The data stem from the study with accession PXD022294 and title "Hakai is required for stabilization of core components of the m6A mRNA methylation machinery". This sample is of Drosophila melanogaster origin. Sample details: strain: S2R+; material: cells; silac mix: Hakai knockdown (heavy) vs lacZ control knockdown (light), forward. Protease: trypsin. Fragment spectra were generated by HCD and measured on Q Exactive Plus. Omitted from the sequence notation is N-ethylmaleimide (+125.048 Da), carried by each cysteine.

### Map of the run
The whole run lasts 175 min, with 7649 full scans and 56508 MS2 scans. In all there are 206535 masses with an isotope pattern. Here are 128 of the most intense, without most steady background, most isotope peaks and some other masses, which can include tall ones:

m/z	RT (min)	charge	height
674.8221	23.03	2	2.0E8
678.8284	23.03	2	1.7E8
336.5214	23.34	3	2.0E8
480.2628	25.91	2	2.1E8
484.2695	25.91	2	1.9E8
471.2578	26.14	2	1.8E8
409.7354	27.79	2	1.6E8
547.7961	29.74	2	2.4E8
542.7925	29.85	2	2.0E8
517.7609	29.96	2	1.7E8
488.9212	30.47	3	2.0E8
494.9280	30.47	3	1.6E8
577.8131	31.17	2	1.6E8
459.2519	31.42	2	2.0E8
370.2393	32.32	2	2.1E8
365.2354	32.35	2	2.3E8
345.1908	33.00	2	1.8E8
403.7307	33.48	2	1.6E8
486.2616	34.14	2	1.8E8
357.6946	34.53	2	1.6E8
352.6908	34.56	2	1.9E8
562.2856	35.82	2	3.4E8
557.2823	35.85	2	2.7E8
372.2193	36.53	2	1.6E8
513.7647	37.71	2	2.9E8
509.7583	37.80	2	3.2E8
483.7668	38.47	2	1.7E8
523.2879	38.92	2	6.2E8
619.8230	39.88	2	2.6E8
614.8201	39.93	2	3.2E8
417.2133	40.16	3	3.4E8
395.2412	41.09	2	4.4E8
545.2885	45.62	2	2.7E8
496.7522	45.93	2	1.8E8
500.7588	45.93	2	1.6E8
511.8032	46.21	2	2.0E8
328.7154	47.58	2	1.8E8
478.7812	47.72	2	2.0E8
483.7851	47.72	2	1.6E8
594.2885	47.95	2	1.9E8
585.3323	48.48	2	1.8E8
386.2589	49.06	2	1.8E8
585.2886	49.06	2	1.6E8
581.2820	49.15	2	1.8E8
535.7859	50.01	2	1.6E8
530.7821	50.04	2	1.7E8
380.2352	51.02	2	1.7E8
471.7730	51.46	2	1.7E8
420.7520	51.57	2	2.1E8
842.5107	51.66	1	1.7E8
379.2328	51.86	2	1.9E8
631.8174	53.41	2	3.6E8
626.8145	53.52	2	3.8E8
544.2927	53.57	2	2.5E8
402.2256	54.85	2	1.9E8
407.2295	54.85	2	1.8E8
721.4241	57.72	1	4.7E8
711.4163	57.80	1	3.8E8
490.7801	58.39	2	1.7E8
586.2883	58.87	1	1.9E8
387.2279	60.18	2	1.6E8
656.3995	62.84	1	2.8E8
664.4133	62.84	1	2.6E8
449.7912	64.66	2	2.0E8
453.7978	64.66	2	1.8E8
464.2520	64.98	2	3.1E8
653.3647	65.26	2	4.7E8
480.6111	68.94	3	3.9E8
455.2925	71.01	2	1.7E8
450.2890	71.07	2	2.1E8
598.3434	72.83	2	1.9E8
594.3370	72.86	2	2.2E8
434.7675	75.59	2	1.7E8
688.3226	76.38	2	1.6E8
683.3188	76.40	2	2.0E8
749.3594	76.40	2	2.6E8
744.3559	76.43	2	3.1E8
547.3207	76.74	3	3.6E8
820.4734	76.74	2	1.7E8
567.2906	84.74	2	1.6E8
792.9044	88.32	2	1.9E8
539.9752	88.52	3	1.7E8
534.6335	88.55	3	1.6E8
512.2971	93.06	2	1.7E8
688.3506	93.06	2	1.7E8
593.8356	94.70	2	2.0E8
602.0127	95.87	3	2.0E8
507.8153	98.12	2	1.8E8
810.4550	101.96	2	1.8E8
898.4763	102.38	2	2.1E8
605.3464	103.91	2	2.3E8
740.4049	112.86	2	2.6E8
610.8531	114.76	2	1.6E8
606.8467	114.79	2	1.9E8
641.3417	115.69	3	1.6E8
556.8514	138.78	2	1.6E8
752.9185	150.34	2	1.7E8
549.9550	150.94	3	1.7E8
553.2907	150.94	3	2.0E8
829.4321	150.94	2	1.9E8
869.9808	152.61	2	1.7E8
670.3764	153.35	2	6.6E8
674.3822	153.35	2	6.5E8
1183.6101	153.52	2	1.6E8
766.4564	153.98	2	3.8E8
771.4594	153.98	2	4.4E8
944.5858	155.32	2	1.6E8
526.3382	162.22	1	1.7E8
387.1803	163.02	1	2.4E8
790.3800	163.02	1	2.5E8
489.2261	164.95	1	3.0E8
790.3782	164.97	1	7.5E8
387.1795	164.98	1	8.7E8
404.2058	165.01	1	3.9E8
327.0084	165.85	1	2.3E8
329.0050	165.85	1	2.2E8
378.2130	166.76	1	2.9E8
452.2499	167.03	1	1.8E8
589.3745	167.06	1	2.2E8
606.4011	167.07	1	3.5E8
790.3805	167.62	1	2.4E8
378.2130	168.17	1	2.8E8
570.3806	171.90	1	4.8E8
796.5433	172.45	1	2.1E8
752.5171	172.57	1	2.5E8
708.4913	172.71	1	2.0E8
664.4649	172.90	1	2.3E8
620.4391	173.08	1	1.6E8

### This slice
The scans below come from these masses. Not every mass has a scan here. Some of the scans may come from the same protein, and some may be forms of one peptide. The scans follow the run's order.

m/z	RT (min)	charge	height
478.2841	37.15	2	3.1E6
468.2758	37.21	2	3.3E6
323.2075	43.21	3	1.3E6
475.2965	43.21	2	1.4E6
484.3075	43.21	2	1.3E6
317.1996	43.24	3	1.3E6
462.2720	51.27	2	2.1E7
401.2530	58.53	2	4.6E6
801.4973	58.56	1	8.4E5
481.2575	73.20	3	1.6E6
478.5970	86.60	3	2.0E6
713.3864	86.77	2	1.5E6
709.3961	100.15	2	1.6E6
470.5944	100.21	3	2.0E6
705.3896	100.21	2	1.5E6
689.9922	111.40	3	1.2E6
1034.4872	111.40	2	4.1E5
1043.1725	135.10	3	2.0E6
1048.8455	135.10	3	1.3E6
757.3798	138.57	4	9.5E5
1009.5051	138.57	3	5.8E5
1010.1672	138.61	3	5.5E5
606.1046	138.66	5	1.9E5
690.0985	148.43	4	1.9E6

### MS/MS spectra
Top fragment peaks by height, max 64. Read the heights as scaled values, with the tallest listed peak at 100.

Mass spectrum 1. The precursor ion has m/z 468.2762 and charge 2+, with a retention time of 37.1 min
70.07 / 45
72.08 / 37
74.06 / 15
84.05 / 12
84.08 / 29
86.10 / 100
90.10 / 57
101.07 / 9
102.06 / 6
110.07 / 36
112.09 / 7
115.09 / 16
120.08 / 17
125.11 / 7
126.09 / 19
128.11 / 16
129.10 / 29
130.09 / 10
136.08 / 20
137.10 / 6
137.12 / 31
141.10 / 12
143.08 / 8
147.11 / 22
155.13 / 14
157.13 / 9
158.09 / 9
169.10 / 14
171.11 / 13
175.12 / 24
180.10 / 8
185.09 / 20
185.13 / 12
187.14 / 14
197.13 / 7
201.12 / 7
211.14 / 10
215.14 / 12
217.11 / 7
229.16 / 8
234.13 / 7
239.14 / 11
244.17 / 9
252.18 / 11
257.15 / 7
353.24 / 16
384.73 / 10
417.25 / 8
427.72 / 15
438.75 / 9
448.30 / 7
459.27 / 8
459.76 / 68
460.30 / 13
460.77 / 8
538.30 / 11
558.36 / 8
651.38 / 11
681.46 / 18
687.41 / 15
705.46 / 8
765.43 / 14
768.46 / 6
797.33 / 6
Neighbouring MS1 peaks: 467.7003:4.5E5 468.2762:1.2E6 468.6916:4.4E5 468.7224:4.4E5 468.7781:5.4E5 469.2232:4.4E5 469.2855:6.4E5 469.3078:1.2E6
Ions assigned: no assignments
Peptide candidates: none found

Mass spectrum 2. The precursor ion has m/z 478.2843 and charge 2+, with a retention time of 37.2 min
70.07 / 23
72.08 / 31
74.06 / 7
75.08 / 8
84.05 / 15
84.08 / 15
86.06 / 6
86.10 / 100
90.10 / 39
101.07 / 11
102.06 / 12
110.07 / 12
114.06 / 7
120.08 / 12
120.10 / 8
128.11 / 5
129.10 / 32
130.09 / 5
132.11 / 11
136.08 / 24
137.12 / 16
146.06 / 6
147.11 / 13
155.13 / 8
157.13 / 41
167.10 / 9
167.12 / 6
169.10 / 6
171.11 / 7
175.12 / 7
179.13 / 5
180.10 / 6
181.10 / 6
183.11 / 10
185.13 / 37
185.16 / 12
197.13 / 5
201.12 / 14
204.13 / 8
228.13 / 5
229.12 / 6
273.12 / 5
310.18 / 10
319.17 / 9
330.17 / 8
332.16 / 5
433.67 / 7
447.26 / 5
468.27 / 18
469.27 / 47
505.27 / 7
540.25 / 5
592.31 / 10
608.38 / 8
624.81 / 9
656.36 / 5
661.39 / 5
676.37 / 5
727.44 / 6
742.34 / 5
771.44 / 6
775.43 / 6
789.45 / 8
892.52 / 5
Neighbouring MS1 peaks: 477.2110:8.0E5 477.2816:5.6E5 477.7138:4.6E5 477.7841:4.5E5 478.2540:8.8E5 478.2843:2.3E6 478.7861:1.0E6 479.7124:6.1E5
Ions assigned: y1 +R(+10) (185.13), y5 (676.37), y6 +L (789.45), b5 (608.38), b6 +Y (771.44), y1-H2O (167.12), immonium Q-NH3 (84.05), immonium L/I (86.10), immonium Q (101.07), immonium Y (136.08)
Peptide candidates: {"R(+10)LSLQYR(+10)": "55%"}
From: Protein-lysine N-methyltransferase SMYD4 (Smyd4-4, Q7KMH5), if the peptide is right

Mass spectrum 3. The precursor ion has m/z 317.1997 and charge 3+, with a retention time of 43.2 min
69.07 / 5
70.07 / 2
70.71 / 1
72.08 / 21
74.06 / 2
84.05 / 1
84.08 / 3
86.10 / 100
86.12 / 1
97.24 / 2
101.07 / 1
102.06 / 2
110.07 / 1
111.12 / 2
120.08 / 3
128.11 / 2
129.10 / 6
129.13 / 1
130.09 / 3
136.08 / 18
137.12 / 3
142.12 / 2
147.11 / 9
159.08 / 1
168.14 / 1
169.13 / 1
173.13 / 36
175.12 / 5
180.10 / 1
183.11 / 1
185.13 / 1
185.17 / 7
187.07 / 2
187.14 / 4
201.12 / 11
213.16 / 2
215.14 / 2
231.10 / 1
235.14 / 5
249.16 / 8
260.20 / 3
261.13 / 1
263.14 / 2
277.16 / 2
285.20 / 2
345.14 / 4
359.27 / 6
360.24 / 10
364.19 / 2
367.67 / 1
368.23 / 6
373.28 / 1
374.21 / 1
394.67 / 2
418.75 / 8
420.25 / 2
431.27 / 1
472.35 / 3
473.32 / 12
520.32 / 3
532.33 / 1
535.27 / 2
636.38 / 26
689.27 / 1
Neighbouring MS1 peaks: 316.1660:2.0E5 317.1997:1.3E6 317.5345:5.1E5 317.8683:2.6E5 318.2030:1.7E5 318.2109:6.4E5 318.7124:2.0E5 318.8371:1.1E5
Ions assigned: y1 +R (175.12), y3 +GK (360.24), y4 +L (473.32), y5 +Y (636.38), y6(2+) +V (368.23), y7(2+) +T (418.75), b2 +IT (215.14), y2-H2O (285.20), a2 (187.14), internal TV-CO (173.13), internal TV-H2O (183.11), internal TV (201.12), internal VY-CO (235.14), internal YL-CO (249.16), internal VY (263.14), internal YL (277.16), internal TVY (364.19), immonium V (72.08), immonium T (74.06), immonium K-NH3 (84.08), immonium L/I (86.10), immonium Y (136.08)
Peptide candidates: {"ITVYLGKR": "99%"}
From: Kurtz arrestin (krz, Q9V393)

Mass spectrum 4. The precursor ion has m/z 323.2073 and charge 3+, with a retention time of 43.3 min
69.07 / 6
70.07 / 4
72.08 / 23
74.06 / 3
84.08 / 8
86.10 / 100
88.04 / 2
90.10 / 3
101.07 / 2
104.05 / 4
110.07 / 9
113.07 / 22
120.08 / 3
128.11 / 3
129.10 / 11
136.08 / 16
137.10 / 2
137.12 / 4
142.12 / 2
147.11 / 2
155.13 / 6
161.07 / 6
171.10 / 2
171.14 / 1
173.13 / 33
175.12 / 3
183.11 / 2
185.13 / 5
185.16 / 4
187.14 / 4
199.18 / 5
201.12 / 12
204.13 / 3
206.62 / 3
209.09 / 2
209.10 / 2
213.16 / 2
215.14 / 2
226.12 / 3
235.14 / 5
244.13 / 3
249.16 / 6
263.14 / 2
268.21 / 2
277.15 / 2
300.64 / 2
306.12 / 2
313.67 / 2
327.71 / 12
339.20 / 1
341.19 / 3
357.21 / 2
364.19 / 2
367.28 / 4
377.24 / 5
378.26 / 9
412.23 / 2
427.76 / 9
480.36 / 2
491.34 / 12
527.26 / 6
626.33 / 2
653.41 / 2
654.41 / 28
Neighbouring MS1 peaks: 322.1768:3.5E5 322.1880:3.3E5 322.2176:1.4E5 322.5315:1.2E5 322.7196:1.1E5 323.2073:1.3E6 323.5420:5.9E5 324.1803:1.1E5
Compared with scan 3, the neutral mass is about 18.02 Da heavier. Recurring here: scan 3's b2. Moved by the same mass, divided by the ion's charge: scan 3's y3 to 378.26, y4 to 491.34, y5 to 654.41, y6(2+) to 377.24, y7(2+) to 427.76.
Ions assigned: y1 +R(+10) (185.13), y3 +GK(+8) (378.26), y4 +L (491.34), y5 +Y (654.41), y5(2+) (327.71), y6(2+) +V (377.24), y7(2+) +T (427.76), b2 +IT (215.14), a2 (187.14), internal TV-CO (173.13), internal TV-H2O (183.11), internal TV (201.12), internal VY-CO (235.14), internal YL-CO (249.16), internal VY (263.14), internal YL (277.15), internal TVY (364.19), immonium V (72.08), immonium T (74.06), immonium L/I (86.10), immonium Y (136.08)
Peptide candidates: {"ITVYLGK(+8)R(+10)": "99%"}
From: Kurtz arrestin (krz, Q9V393)

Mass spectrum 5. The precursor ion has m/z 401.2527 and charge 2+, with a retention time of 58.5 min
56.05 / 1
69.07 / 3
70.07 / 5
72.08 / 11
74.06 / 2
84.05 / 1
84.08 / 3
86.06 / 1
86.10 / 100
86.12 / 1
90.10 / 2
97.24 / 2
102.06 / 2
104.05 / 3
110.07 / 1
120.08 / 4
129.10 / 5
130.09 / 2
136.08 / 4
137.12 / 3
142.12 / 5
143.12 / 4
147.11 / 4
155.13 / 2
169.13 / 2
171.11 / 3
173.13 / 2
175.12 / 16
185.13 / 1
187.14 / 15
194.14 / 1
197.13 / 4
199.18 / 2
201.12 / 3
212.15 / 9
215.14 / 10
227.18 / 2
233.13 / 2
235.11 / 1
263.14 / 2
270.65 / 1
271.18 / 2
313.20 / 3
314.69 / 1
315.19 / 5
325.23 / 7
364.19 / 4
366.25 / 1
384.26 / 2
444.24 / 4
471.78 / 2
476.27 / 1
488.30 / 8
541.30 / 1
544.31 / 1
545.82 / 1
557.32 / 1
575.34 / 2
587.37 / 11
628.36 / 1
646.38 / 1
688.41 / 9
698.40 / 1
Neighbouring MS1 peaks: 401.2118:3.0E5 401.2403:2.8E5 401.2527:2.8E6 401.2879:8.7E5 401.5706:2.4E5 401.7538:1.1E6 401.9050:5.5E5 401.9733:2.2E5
Relative to scan 3, this peptide measures about 148.09 Da lighter. Recurring here: scan 3's b2. Moved by the same mass: scan 3's y3 to 212.15 (y2 here), y4 to 325.23 (y3 here), y5 to 488.30 (y4 here).
Ions assigned: y1 +K(+8) (155.13), y2 +G (212.15), y3 +L (325.23), y4 +Y (488.30), y5 +V (587.37), y6 +T (688.41), b2 +IT (215.14), y1-H2O (137.12), y2-H2O (194.14), b2-H2O (197.13), a2 (187.14), internal LG-CO (143.12), internal LG (171.11), internal TV-CO (173.13), internal TV (201.12), internal VY (263.14), internal TVY (364.19), immonium V (72.08), immonium T (74.06), immonium L/I (86.10), immonium Y (136.08)
Peptide candidates: {"ITVYLGK(+8)": "99%"}
From: Kurtz arrestin (krz, Q9V393)

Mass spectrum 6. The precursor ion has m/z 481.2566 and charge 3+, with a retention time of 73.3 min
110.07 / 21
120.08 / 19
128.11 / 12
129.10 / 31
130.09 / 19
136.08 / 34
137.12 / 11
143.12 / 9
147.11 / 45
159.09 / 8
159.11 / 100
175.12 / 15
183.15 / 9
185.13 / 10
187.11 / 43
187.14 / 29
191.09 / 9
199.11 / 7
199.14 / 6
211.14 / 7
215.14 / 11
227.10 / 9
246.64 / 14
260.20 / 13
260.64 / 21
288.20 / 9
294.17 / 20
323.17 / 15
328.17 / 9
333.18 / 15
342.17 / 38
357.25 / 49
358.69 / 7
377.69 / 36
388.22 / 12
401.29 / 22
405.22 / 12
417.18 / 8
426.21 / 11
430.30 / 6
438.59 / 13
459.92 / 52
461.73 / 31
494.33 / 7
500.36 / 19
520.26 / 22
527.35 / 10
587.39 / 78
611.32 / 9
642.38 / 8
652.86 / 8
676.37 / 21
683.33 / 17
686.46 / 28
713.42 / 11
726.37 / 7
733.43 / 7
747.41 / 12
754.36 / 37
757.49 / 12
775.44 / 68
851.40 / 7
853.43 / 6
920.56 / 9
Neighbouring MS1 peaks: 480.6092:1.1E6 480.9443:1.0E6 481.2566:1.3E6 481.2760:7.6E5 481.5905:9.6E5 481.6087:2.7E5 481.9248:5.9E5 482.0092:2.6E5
Ions assigned: y1 +K (147.11), y2 +L (260.20), y3 +P (357.25), y5 +AV (527.35), y6 +D (642.38), y7 +A (713.42), y1-H2O (129.10), y1-NH3 (130.09), b4-CH4SO (405.22), a2 (191.09), prec-CH4SO(3+) (459.92), immonium H (110.07)
Peptide candidates: {"M(ox)ALHIM(ox)ADAVPLK": "90%"}
From: Protein-lysine N-methyltransferase SMYD4 (Smyd4-4, Q7KMH5)
Looks chimeric with: RHPEYAVSVLLR (3+), giving y1 (175.12), y2 (288.20), b2 (294.17), y3 (401.29), y4 (500.36), b4 (520.26), y5 (587.39), b5 (683.33), y6 (686.46), b6 (754.36), y7 (757.49), b7 (853.43), y8 (920.56)

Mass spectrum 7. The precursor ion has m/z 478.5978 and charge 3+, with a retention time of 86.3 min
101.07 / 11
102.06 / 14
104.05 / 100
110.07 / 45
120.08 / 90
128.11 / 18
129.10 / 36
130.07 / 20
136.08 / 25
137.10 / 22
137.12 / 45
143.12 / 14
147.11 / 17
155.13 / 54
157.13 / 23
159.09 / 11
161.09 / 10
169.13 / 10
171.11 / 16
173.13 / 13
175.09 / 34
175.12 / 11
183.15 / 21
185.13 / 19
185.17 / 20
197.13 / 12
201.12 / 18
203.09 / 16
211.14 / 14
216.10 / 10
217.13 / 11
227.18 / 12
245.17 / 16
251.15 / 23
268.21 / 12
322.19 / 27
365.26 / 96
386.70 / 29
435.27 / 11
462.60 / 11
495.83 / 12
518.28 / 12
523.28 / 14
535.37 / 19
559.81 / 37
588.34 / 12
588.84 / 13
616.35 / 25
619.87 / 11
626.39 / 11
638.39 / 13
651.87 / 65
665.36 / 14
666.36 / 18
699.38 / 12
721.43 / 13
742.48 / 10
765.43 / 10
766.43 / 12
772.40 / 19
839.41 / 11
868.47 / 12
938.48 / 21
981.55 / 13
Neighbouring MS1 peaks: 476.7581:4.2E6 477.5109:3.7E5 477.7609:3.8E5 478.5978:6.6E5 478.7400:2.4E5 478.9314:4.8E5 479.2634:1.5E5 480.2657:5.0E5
Ions assigned: y1 +K(+8) (155.13), y2 +L (268.21), y3 +P (365.26), y5 +AV (535.37), y7 +AD (721.43), y8 +M(ox) (868.47), y9 +I (981.55), y10(2+) +H (559.81), y11(2+) +L (616.35), y12(2+) +A (651.87), b2 +MA (203.09), y1-H2O (137.12), y12-CH4SO(2+) (619.87), a2 (175.09), internal ALH (322.19), internal ALHI (435.27), immonium M (104.05), immonium H (110.07)
Peptide candidates: {"MALHIM(ox)ADAVPLK(+8)": "99%"}
From: Protein-lysine N-methyltransferase SMYD4 (Smyd4-4, Q7KMH5)

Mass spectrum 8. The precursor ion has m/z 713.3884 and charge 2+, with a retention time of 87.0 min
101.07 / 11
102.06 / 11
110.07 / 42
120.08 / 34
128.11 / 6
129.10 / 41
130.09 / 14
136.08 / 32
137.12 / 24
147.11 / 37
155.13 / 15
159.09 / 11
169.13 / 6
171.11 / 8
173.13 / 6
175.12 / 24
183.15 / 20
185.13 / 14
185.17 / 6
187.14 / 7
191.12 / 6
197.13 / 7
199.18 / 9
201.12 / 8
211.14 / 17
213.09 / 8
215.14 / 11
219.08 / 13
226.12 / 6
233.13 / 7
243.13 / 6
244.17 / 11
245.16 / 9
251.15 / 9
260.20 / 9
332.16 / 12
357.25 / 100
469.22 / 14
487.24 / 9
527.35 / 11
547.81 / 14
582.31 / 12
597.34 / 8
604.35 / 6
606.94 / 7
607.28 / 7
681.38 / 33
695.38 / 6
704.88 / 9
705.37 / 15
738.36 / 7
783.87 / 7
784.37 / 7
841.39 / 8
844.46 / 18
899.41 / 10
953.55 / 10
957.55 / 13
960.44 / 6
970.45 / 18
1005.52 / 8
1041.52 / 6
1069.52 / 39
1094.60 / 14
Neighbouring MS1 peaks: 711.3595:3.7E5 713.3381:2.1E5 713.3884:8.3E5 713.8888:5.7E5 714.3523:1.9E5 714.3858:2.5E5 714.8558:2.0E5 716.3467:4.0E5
Compared with scan 6, this peptide measures about 15.99 Da lighter. The peaks in common include that scan's y1, y2, y3 and y5.
Ions assigned: y1 +K (147.11), y2 +L (260.20), y3 +P (357.25), y5 +AV (527.35), y8 +MAD (844.46), y9 +I (957.55), y10 +H (1094.60), y10(2+) (547.81), y11(2+) +L (604.35), b2 +M(ox)A (219.08), b3 +L (332.16), b4 +H (469.22), b5 +I (582.31), b8 +MAD (899.41), b9 +A (970.45), b10 +V (1069.52), y1-H2O (129.10), y1-NH3 (130.09), b10-CH4SO (1005.52), a10 (1041.52), prec-CH4SO(2+) (681.38), prec-NH3(2+) (704.88), internal VP-CO (169.13), internal AV (171.11), internal PL-CO (183.15), internal AL (185.13), internal VP (197.13), internal PL (211.14), internal LH (251.15), immonium H (110.07)
Peptide candidates: {"M(ox)ALHIMADAVPLK": "99%"}
From: Protein-lysine N-methyltransferase SMYD4 (Smyd4-4, Q7KMH5)

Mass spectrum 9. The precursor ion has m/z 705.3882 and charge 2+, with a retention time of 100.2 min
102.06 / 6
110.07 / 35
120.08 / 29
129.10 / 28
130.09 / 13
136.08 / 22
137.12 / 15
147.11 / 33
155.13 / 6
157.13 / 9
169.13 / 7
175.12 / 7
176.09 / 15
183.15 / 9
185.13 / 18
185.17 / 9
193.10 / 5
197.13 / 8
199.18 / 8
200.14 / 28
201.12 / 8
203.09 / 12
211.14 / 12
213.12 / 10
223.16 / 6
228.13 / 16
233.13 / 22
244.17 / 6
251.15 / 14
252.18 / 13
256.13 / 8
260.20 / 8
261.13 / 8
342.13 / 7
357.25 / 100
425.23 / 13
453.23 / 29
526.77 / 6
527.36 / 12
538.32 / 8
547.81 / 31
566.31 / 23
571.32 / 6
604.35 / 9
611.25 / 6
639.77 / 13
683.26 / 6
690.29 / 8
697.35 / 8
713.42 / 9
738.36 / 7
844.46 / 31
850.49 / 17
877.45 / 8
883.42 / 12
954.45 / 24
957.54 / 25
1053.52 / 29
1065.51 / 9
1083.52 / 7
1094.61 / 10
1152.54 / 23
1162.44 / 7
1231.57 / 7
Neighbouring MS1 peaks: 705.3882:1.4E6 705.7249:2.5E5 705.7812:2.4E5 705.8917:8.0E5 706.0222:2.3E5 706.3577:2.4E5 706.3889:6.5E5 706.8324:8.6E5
Compared with scan 8, the neutral mass is about 16.00 Da lighter. Shared peaks include that scan's y2, y3, y5, y8, y9, y10, y10(2+) and y11(2+). Shifted by that mass: that scan's b2 to 203.09, b4 to 453.23, b5 to 566.31, b8 to 883.42, b9 to 954.45.
Ions assigned: y1 +K (147.11), y2 +L (260.20), y3 +P (357.25), y5 +AV (527.36), y7 +AD (713.42), y8 +M (844.46), y9 +I (957.54), y10 +H (1094.61), y10(2+) (547.81), y11(2+) +L (604.35), b2 +MA (203.09), b4 +LH (453.23), b5 +I (566.31), b6 +M (697.35), b8 +AD (883.42), b9 +A (954.45), b10 +V (1053.52), y1-H2O (129.10), y1-NH3 (130.09), a4 (425.23), a5 (538.32), internal AL-CO (157.13), internal VP-CO (169.13), internal PL-CO (183.15), internal AL (185.13), internal VP (197.13), internal PL (211.14), internal LH-CO (223.16), internal LH (251.15), immonium H (110.07)
Peptide candidates: {"MALHIMADAVPLK": "99%"}
From: Protein-lysine N-methyltransferase SMYD4 (Smyd4-4, Q7KMH5)

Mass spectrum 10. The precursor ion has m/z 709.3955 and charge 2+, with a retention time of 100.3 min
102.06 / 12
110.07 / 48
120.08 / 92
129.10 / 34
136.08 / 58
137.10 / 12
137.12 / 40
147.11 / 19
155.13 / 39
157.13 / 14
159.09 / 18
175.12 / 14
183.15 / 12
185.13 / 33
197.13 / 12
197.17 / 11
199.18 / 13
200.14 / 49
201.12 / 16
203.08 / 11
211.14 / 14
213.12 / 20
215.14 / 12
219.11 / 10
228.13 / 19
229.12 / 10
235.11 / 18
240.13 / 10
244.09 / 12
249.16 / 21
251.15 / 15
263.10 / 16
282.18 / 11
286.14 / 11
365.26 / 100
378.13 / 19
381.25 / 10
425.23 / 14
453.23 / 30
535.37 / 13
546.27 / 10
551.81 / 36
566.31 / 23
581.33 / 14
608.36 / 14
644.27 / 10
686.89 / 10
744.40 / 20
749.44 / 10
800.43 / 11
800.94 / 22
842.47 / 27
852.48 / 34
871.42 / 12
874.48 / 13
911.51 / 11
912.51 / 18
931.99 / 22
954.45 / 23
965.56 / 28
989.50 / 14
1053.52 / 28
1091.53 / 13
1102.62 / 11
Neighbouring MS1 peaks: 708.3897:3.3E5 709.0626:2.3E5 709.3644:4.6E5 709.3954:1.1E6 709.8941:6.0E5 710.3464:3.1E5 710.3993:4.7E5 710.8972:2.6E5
Relative to scan 9, this peptide measures about 8.01 Da heavier. The peaks in common include scan 9's b2, b4, b5, b9 and b10. Shifted by that mass: scan 9's y1 to 155.13, y3 to 365.26, y5 to 535.37, y8 to 852.48, y9 to 965.56.
Ions assigned: y1 +K(+8) (155.13), y3 +PL (365.26), y5 +AV (535.37), y8 +MAD (852.48), y9 +I (965.56), y10 +H (1102.62), y10(2+) (551.81), y11(2+) +L (608.36), b2 +MA (203.08), b4 +LH (453.23), b5 +I (566.31), b9 (954.45), b10 +V (1053.52), y1-H2O (137.12), a4 (425.23), internal DAV (286.14), internal AVPL (381.25), immonium H (110.07)
Peptide candidates: {"MALHIMADAVPLK(+8)": "99%"}
From: Protein-lysine N-methyltransferase SMYD4 (Smyd4-4, Q7KMH5)

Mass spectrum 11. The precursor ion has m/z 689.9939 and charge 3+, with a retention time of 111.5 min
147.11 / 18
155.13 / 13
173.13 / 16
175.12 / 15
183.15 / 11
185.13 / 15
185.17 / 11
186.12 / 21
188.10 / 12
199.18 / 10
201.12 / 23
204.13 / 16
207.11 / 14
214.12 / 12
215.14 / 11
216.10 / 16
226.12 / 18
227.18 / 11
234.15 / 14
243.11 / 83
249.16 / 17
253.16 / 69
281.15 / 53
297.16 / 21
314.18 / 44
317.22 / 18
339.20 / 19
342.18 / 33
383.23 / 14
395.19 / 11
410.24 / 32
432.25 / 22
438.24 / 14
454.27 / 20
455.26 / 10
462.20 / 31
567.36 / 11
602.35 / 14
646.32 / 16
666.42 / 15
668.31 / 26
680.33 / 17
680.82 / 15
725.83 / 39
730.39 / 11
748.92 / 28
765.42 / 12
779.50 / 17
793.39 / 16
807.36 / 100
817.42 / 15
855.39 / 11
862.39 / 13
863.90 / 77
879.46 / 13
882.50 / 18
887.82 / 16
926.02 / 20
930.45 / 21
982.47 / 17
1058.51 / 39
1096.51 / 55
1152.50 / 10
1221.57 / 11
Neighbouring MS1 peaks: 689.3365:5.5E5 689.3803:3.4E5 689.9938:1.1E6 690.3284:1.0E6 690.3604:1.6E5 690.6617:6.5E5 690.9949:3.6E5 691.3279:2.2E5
Ions assigned: y1 +K (147.11), y2 +S (234.15), y3 +C (462.20), y5 +AI (646.32), y6 +F (793.39), y7 +H (930.45), y9 +GA (1058.51), y10 +Y (1221.57), y11(2+) +N (668.31), y12(2+) +D (725.83), y13(2+) +Y (807.36), y14(2+) +L (863.90), b3 +AGN (243.11), b4 +V (342.18), b5 +L (455.26), y14-NH3(2+) (855.39), b5-NH3 (438.24), a4 (314.18)
Peptide candidates: {"AGNVLYDNYGAHFAICSK": "99%"}
From: Protein-lysine N-methyltransferase SMYD4 (Smyd4-4, Q7KMH5)

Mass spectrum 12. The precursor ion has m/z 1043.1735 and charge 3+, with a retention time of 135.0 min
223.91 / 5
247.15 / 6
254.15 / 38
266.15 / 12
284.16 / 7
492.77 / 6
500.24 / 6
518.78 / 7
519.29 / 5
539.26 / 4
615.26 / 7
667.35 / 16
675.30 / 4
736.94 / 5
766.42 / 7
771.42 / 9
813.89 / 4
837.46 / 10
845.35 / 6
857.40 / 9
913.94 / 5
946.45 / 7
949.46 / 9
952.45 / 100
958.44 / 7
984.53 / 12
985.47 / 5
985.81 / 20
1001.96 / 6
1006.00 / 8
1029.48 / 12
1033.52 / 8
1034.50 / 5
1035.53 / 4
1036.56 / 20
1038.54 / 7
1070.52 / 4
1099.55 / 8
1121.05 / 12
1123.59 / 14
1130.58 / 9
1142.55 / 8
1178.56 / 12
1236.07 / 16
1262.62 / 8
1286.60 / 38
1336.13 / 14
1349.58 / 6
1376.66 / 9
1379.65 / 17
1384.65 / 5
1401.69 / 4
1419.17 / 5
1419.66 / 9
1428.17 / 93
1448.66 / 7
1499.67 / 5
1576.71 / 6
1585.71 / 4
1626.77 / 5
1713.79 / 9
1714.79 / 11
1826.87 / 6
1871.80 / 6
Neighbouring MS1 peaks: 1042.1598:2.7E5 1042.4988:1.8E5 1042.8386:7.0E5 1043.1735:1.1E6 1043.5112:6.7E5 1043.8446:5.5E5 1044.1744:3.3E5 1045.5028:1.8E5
Ions assigned: y5 (667.35), y6 +V (766.42), y7 +A (837.46), y8 +F (984.53), y8(2+) (492.77), y9 +D (1099.55), y10 +Y (1262.62), y11 +N (1376.66), y13 +SY (1626.77), y13(2+) (813.89), y14 +S (1713.79), y14(2+) (857.40), y15 +L (1826.87), y15(2+) (913.94), y16(2+) +A (949.46), y17(2+) +L (1006.00), y18(2+) +E (1070.52), y19(2+) +T (1121.05), y20(2+) +D (1178.56), y21(2+) +D (1236.07), y22(2+) +T (1286.60), y23(2+) +V (1336.13), y24(2+) +S (1379.65), y25(2+) +P (1428.17), y25(3+) (952.45), y26(3+) +V (985.47), y25-H2O(2+) (1419.17), y25-NH3(2+) (1419.66), b3-H2O (254.15), internal VPS-H2O (266.15), internal VPS (284.16), internal PSVTD (500.24), internal PSVTDD (615.26), y26(3+) isotope (985.81), y14 isotope (1714.79)
Peptide candidates: {"ATVPSVTDDTELALSSYNYDFAVSNYRK via the M+1 peak": "99%"}
From: Protein-lysine N-methyltransferase SMYD4 (Smyd4-4, Q7KMH5)

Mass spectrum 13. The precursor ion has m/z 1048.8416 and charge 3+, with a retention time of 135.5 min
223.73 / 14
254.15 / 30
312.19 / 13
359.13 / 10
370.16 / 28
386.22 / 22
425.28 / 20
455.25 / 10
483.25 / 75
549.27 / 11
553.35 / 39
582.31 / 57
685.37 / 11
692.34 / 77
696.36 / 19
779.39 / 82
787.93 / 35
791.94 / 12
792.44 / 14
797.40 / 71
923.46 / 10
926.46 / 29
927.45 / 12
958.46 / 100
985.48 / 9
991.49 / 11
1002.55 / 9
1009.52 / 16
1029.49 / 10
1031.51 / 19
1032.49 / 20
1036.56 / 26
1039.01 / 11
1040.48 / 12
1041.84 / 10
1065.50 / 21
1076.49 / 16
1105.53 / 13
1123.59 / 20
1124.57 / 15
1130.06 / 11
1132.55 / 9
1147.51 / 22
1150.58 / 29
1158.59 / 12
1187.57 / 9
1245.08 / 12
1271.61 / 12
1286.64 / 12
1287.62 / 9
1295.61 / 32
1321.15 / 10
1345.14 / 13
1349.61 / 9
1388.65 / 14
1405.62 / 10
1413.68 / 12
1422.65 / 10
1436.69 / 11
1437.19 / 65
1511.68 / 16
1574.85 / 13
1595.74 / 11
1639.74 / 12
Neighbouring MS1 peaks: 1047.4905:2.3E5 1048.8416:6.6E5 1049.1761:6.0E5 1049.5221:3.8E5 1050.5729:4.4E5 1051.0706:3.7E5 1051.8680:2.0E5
Ions assigned: y5 (685.37), y8 +FAV (1002.55), y16(2+) (958.46), y19(2+) +TEL (1130.06), y20(2+) +D (1187.57), y21(2+) +D (1245.08), y22(2+) +T (1295.61), y23(2+) +V (1345.14), y24(2+) +S (1388.65), y25(2+) +P (1437.19), y26(3+) +V (991.49), b3-H2O (254.15)
Peptide candidates: {"ATVPSVTDDTELALSSYNYDFAVSNYR(+10)K(+8)": "90%"}
From: Protein-lysine N-methyltransferase SMYD4 (Smyd4-4, Q7KMH5)

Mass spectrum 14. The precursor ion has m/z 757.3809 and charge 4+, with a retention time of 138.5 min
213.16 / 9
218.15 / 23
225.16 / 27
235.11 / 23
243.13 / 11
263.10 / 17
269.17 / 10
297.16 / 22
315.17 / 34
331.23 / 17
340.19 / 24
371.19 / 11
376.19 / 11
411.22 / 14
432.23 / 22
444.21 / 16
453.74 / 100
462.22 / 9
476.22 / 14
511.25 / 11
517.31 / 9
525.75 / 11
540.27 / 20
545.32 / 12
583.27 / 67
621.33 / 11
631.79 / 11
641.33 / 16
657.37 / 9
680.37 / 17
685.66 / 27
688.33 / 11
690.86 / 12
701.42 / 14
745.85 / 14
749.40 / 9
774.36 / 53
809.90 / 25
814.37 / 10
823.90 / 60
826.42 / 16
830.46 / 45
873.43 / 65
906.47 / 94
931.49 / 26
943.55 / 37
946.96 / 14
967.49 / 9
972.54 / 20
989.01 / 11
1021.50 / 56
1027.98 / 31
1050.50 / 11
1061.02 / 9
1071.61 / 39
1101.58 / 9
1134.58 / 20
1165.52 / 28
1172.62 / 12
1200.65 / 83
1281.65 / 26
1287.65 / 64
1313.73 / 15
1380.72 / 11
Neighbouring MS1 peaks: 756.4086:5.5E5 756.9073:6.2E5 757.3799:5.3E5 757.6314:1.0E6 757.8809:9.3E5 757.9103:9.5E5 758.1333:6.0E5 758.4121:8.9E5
Ions assigned: y4 (517.31), y5 +Y (680.37), y7 +PE (906.47), y7(2+) (453.74), y8 +D (1021.50), y8(2+) (511.25), y9 +I (1134.58), y10 +F (1281.65), y10(2+) (641.33), y11 +V (1380.72), y11(2+) (690.86), y14(2+) +DGV (826.42), y16(2+) +PI (931.49), y16(3+) (621.33), y17(2+) +D (989.01), b2 +DF (263.10), b7 (814.37), b8(2+) +H (476.22), b9 +V (1050.50), b9(2+) (525.75), b10 +D (1165.52), b10(2+) (583.27), b11(2+) +P (631.79), b12(2+) +I (688.33), b13(2+) +D (745.85), b14(2+) +G (774.36), b15(2+) +V (823.90), b16(2+) +V (873.43), b17(2+) +F (946.96), b19(2+) +ID (1061.02), a2 (235.11), internal DGVV (371.19), internal FID (376.19)
Peptide candidates: {"DFVDHVTHVDPIDGVVFIDPEYVKDR": "99%"}
From: Kurtz arrestin (krz, Q9V393)
Looks chimeric with: NSIEQLEQELLAK (2+), giving y2 (218.15), b3 (315.17), y3 (331.23), b4 (444.21), y6 (701.42), y7 (830.46), y8 (943.55), y9 (1071.61), y10 (1200.65), y11 (1313.73)

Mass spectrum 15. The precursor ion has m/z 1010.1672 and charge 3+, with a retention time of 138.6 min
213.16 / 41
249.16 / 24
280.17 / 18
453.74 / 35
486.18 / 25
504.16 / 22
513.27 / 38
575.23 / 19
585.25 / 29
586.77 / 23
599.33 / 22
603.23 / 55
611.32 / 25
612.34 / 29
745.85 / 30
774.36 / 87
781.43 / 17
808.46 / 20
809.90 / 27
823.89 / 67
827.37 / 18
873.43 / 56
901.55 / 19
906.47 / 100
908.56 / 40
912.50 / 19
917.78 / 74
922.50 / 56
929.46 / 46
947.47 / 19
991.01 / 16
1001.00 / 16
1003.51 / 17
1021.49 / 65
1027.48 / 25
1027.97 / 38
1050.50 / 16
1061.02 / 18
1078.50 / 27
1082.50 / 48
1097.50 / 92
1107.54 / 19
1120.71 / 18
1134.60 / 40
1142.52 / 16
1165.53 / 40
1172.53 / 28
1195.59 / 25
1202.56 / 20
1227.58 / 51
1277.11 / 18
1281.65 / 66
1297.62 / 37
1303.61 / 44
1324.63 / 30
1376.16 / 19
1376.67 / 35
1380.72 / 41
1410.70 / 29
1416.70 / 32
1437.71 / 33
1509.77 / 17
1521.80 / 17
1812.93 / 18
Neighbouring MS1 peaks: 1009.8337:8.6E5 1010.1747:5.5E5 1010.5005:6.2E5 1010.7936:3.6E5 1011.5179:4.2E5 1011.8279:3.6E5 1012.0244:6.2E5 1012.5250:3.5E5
Ions assigned: y7 (906.47), y7(2+) (453.74), y8 +D (1021.49), y10 +FI (1281.65), y11 +V (1380.72), b9 (1050.50), b10 +D (1165.53), b13(2+) +PID (745.85), b14(2+) +G (774.36), b15(2+) +V (823.89), b16(2+) +V (873.43), b18(2+) +FI (1003.51), b19(2+) +D (1061.02)
Peptide candidates: {"DFVDHVTHVDPIDGVVFIDPEYVKDR via the M+2 peak": "90%"}
From: Kurtz arrestin (krz, Q9V393)

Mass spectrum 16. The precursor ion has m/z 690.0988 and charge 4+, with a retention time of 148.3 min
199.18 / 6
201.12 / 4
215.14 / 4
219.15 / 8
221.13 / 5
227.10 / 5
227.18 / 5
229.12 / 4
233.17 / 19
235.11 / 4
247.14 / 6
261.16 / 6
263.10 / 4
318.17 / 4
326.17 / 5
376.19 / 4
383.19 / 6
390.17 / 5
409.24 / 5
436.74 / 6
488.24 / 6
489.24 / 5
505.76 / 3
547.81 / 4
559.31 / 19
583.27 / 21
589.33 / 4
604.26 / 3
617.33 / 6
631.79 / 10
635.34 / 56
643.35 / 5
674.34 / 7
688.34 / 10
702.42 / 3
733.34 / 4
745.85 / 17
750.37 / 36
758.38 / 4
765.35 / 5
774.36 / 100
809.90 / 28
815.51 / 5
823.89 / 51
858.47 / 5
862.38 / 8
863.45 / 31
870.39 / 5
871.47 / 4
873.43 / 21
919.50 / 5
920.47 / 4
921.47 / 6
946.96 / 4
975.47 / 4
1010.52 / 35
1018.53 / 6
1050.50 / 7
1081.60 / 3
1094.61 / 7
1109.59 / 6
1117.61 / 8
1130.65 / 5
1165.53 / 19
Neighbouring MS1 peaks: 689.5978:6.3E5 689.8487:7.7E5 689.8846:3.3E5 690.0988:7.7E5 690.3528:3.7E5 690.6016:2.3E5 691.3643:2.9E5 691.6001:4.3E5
Ions assigned: y3 +YVK (409.24), y5 +PE (635.34), y5(2+) (318.17), y6 +D (750.37), y7 +I (863.45), y8 +F (1010.52), y8(2+) (505.76), y9 +V (1109.59), b2 +DF (263.10), b9 (1050.50), b10 +D (1165.53), b10(2+) (583.27), b11(2+) +P (631.79), b12(2+) +I (688.34), b13(2+) +D (745.85), b14(2+) +G (774.36), b15(2+) +V (823.89), b16(2+) +V (873.43), b17(2+) +F (946.96), y5-H2O (617.33), y6-NH3 (733.34), b14-H2O(2+) (765.35), a2 (235.11), internal VT (201.12), internal FV-CO (219.15), internal PE (227.10), internal ID (229.12), internal FI-CO (233.17), internal FV (247.14), internal FI (261.16), internal DPI (326.17), internal FID (376.19), internal PIDG (383.19), internal PEY (390.17), internal PEYV (489.24)
Peptide candidates: {"DFVDHVTHVDPIDGVVFIDPEYVK via the M+2 peak": "99%"}
From: Kurtz arrestin (krz, Q9V393)

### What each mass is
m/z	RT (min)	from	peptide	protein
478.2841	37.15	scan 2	R(+10)LSLQYR(+10) (uncertain)	Smyd4-4, if the peptide is right
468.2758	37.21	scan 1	unknown	-
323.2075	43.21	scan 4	ITVYLGK(+8)R(+10)	krz
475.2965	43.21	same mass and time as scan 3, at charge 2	ITVYLGKR	krz
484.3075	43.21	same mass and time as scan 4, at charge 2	ITVYLGK(+8)R(+10)	krz
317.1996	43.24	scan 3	ITVYLGKR	krz
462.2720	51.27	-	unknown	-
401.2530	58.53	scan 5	ITVYLGK(+8)	krz
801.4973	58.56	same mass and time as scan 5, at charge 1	ITVYLGK(+8)	krz
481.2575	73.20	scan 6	M(ox)ALHIM(ox)ADAVPLK	Smyd4-4
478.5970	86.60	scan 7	MALHIM(ox)ADAVPLK(+8)	Smyd4-4
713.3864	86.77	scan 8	M(ox)ALHIMADAVPLK	Smyd4-4
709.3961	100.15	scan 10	MALHIMADAVPLK(+8)	Smyd4-4
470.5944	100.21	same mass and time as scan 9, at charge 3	MALHIMADAVPLK	Smyd4-4
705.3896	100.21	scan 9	MALHIMADAVPLK	Smyd4-4
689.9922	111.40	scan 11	AGNVLYDNYGAHFAICSK	Smyd4-4
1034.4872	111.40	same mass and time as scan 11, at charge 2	AGNVLYDNYGAHFAICSK	Smyd4-4
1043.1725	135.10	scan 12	ATVPSVTDDTELALSSYNYDFAVSNYRK via the M+1 peak	Smyd4-4
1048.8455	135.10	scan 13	ATVPSVTDDTELALSSYNYDFAVSNYR(+10)K(+8)	Smyd4-4
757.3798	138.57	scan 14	DFVDHVTHVDPIDGVVFIDPEYVKDR	krz
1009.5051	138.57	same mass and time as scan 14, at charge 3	DFVDHVTHVDPIDGVVFIDPEYVKDR	krz
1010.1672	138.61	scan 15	DFVDHVTHVDPIDGVVFIDPEYVKDR via the M+2 peak	krz
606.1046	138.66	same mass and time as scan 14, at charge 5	DFVDHVTHVDPIDGVVFIDPEYVKDR	krz
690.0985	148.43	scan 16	DFVDHVTHVDPIDGVVFIDPEYVK via the M+2 peak	krz

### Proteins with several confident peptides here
- Scans 3, 4, 5, 14, 15 and 16: 4 peptides of Kurtz arrestin (krz, Q9V393). These scans cover residues 59-92 of its 470 residues.
- Scans 6, 7, 8, 9, 10, 11, 12 and 13: 3 peptides of Protein-lysine N-methyltransferase SMYD4 (Smyd4-4, Q7KMH5). These scans cover residues 454-471, 505-532 and 558-570 of its 573 residues. Scan 2 may belong here too.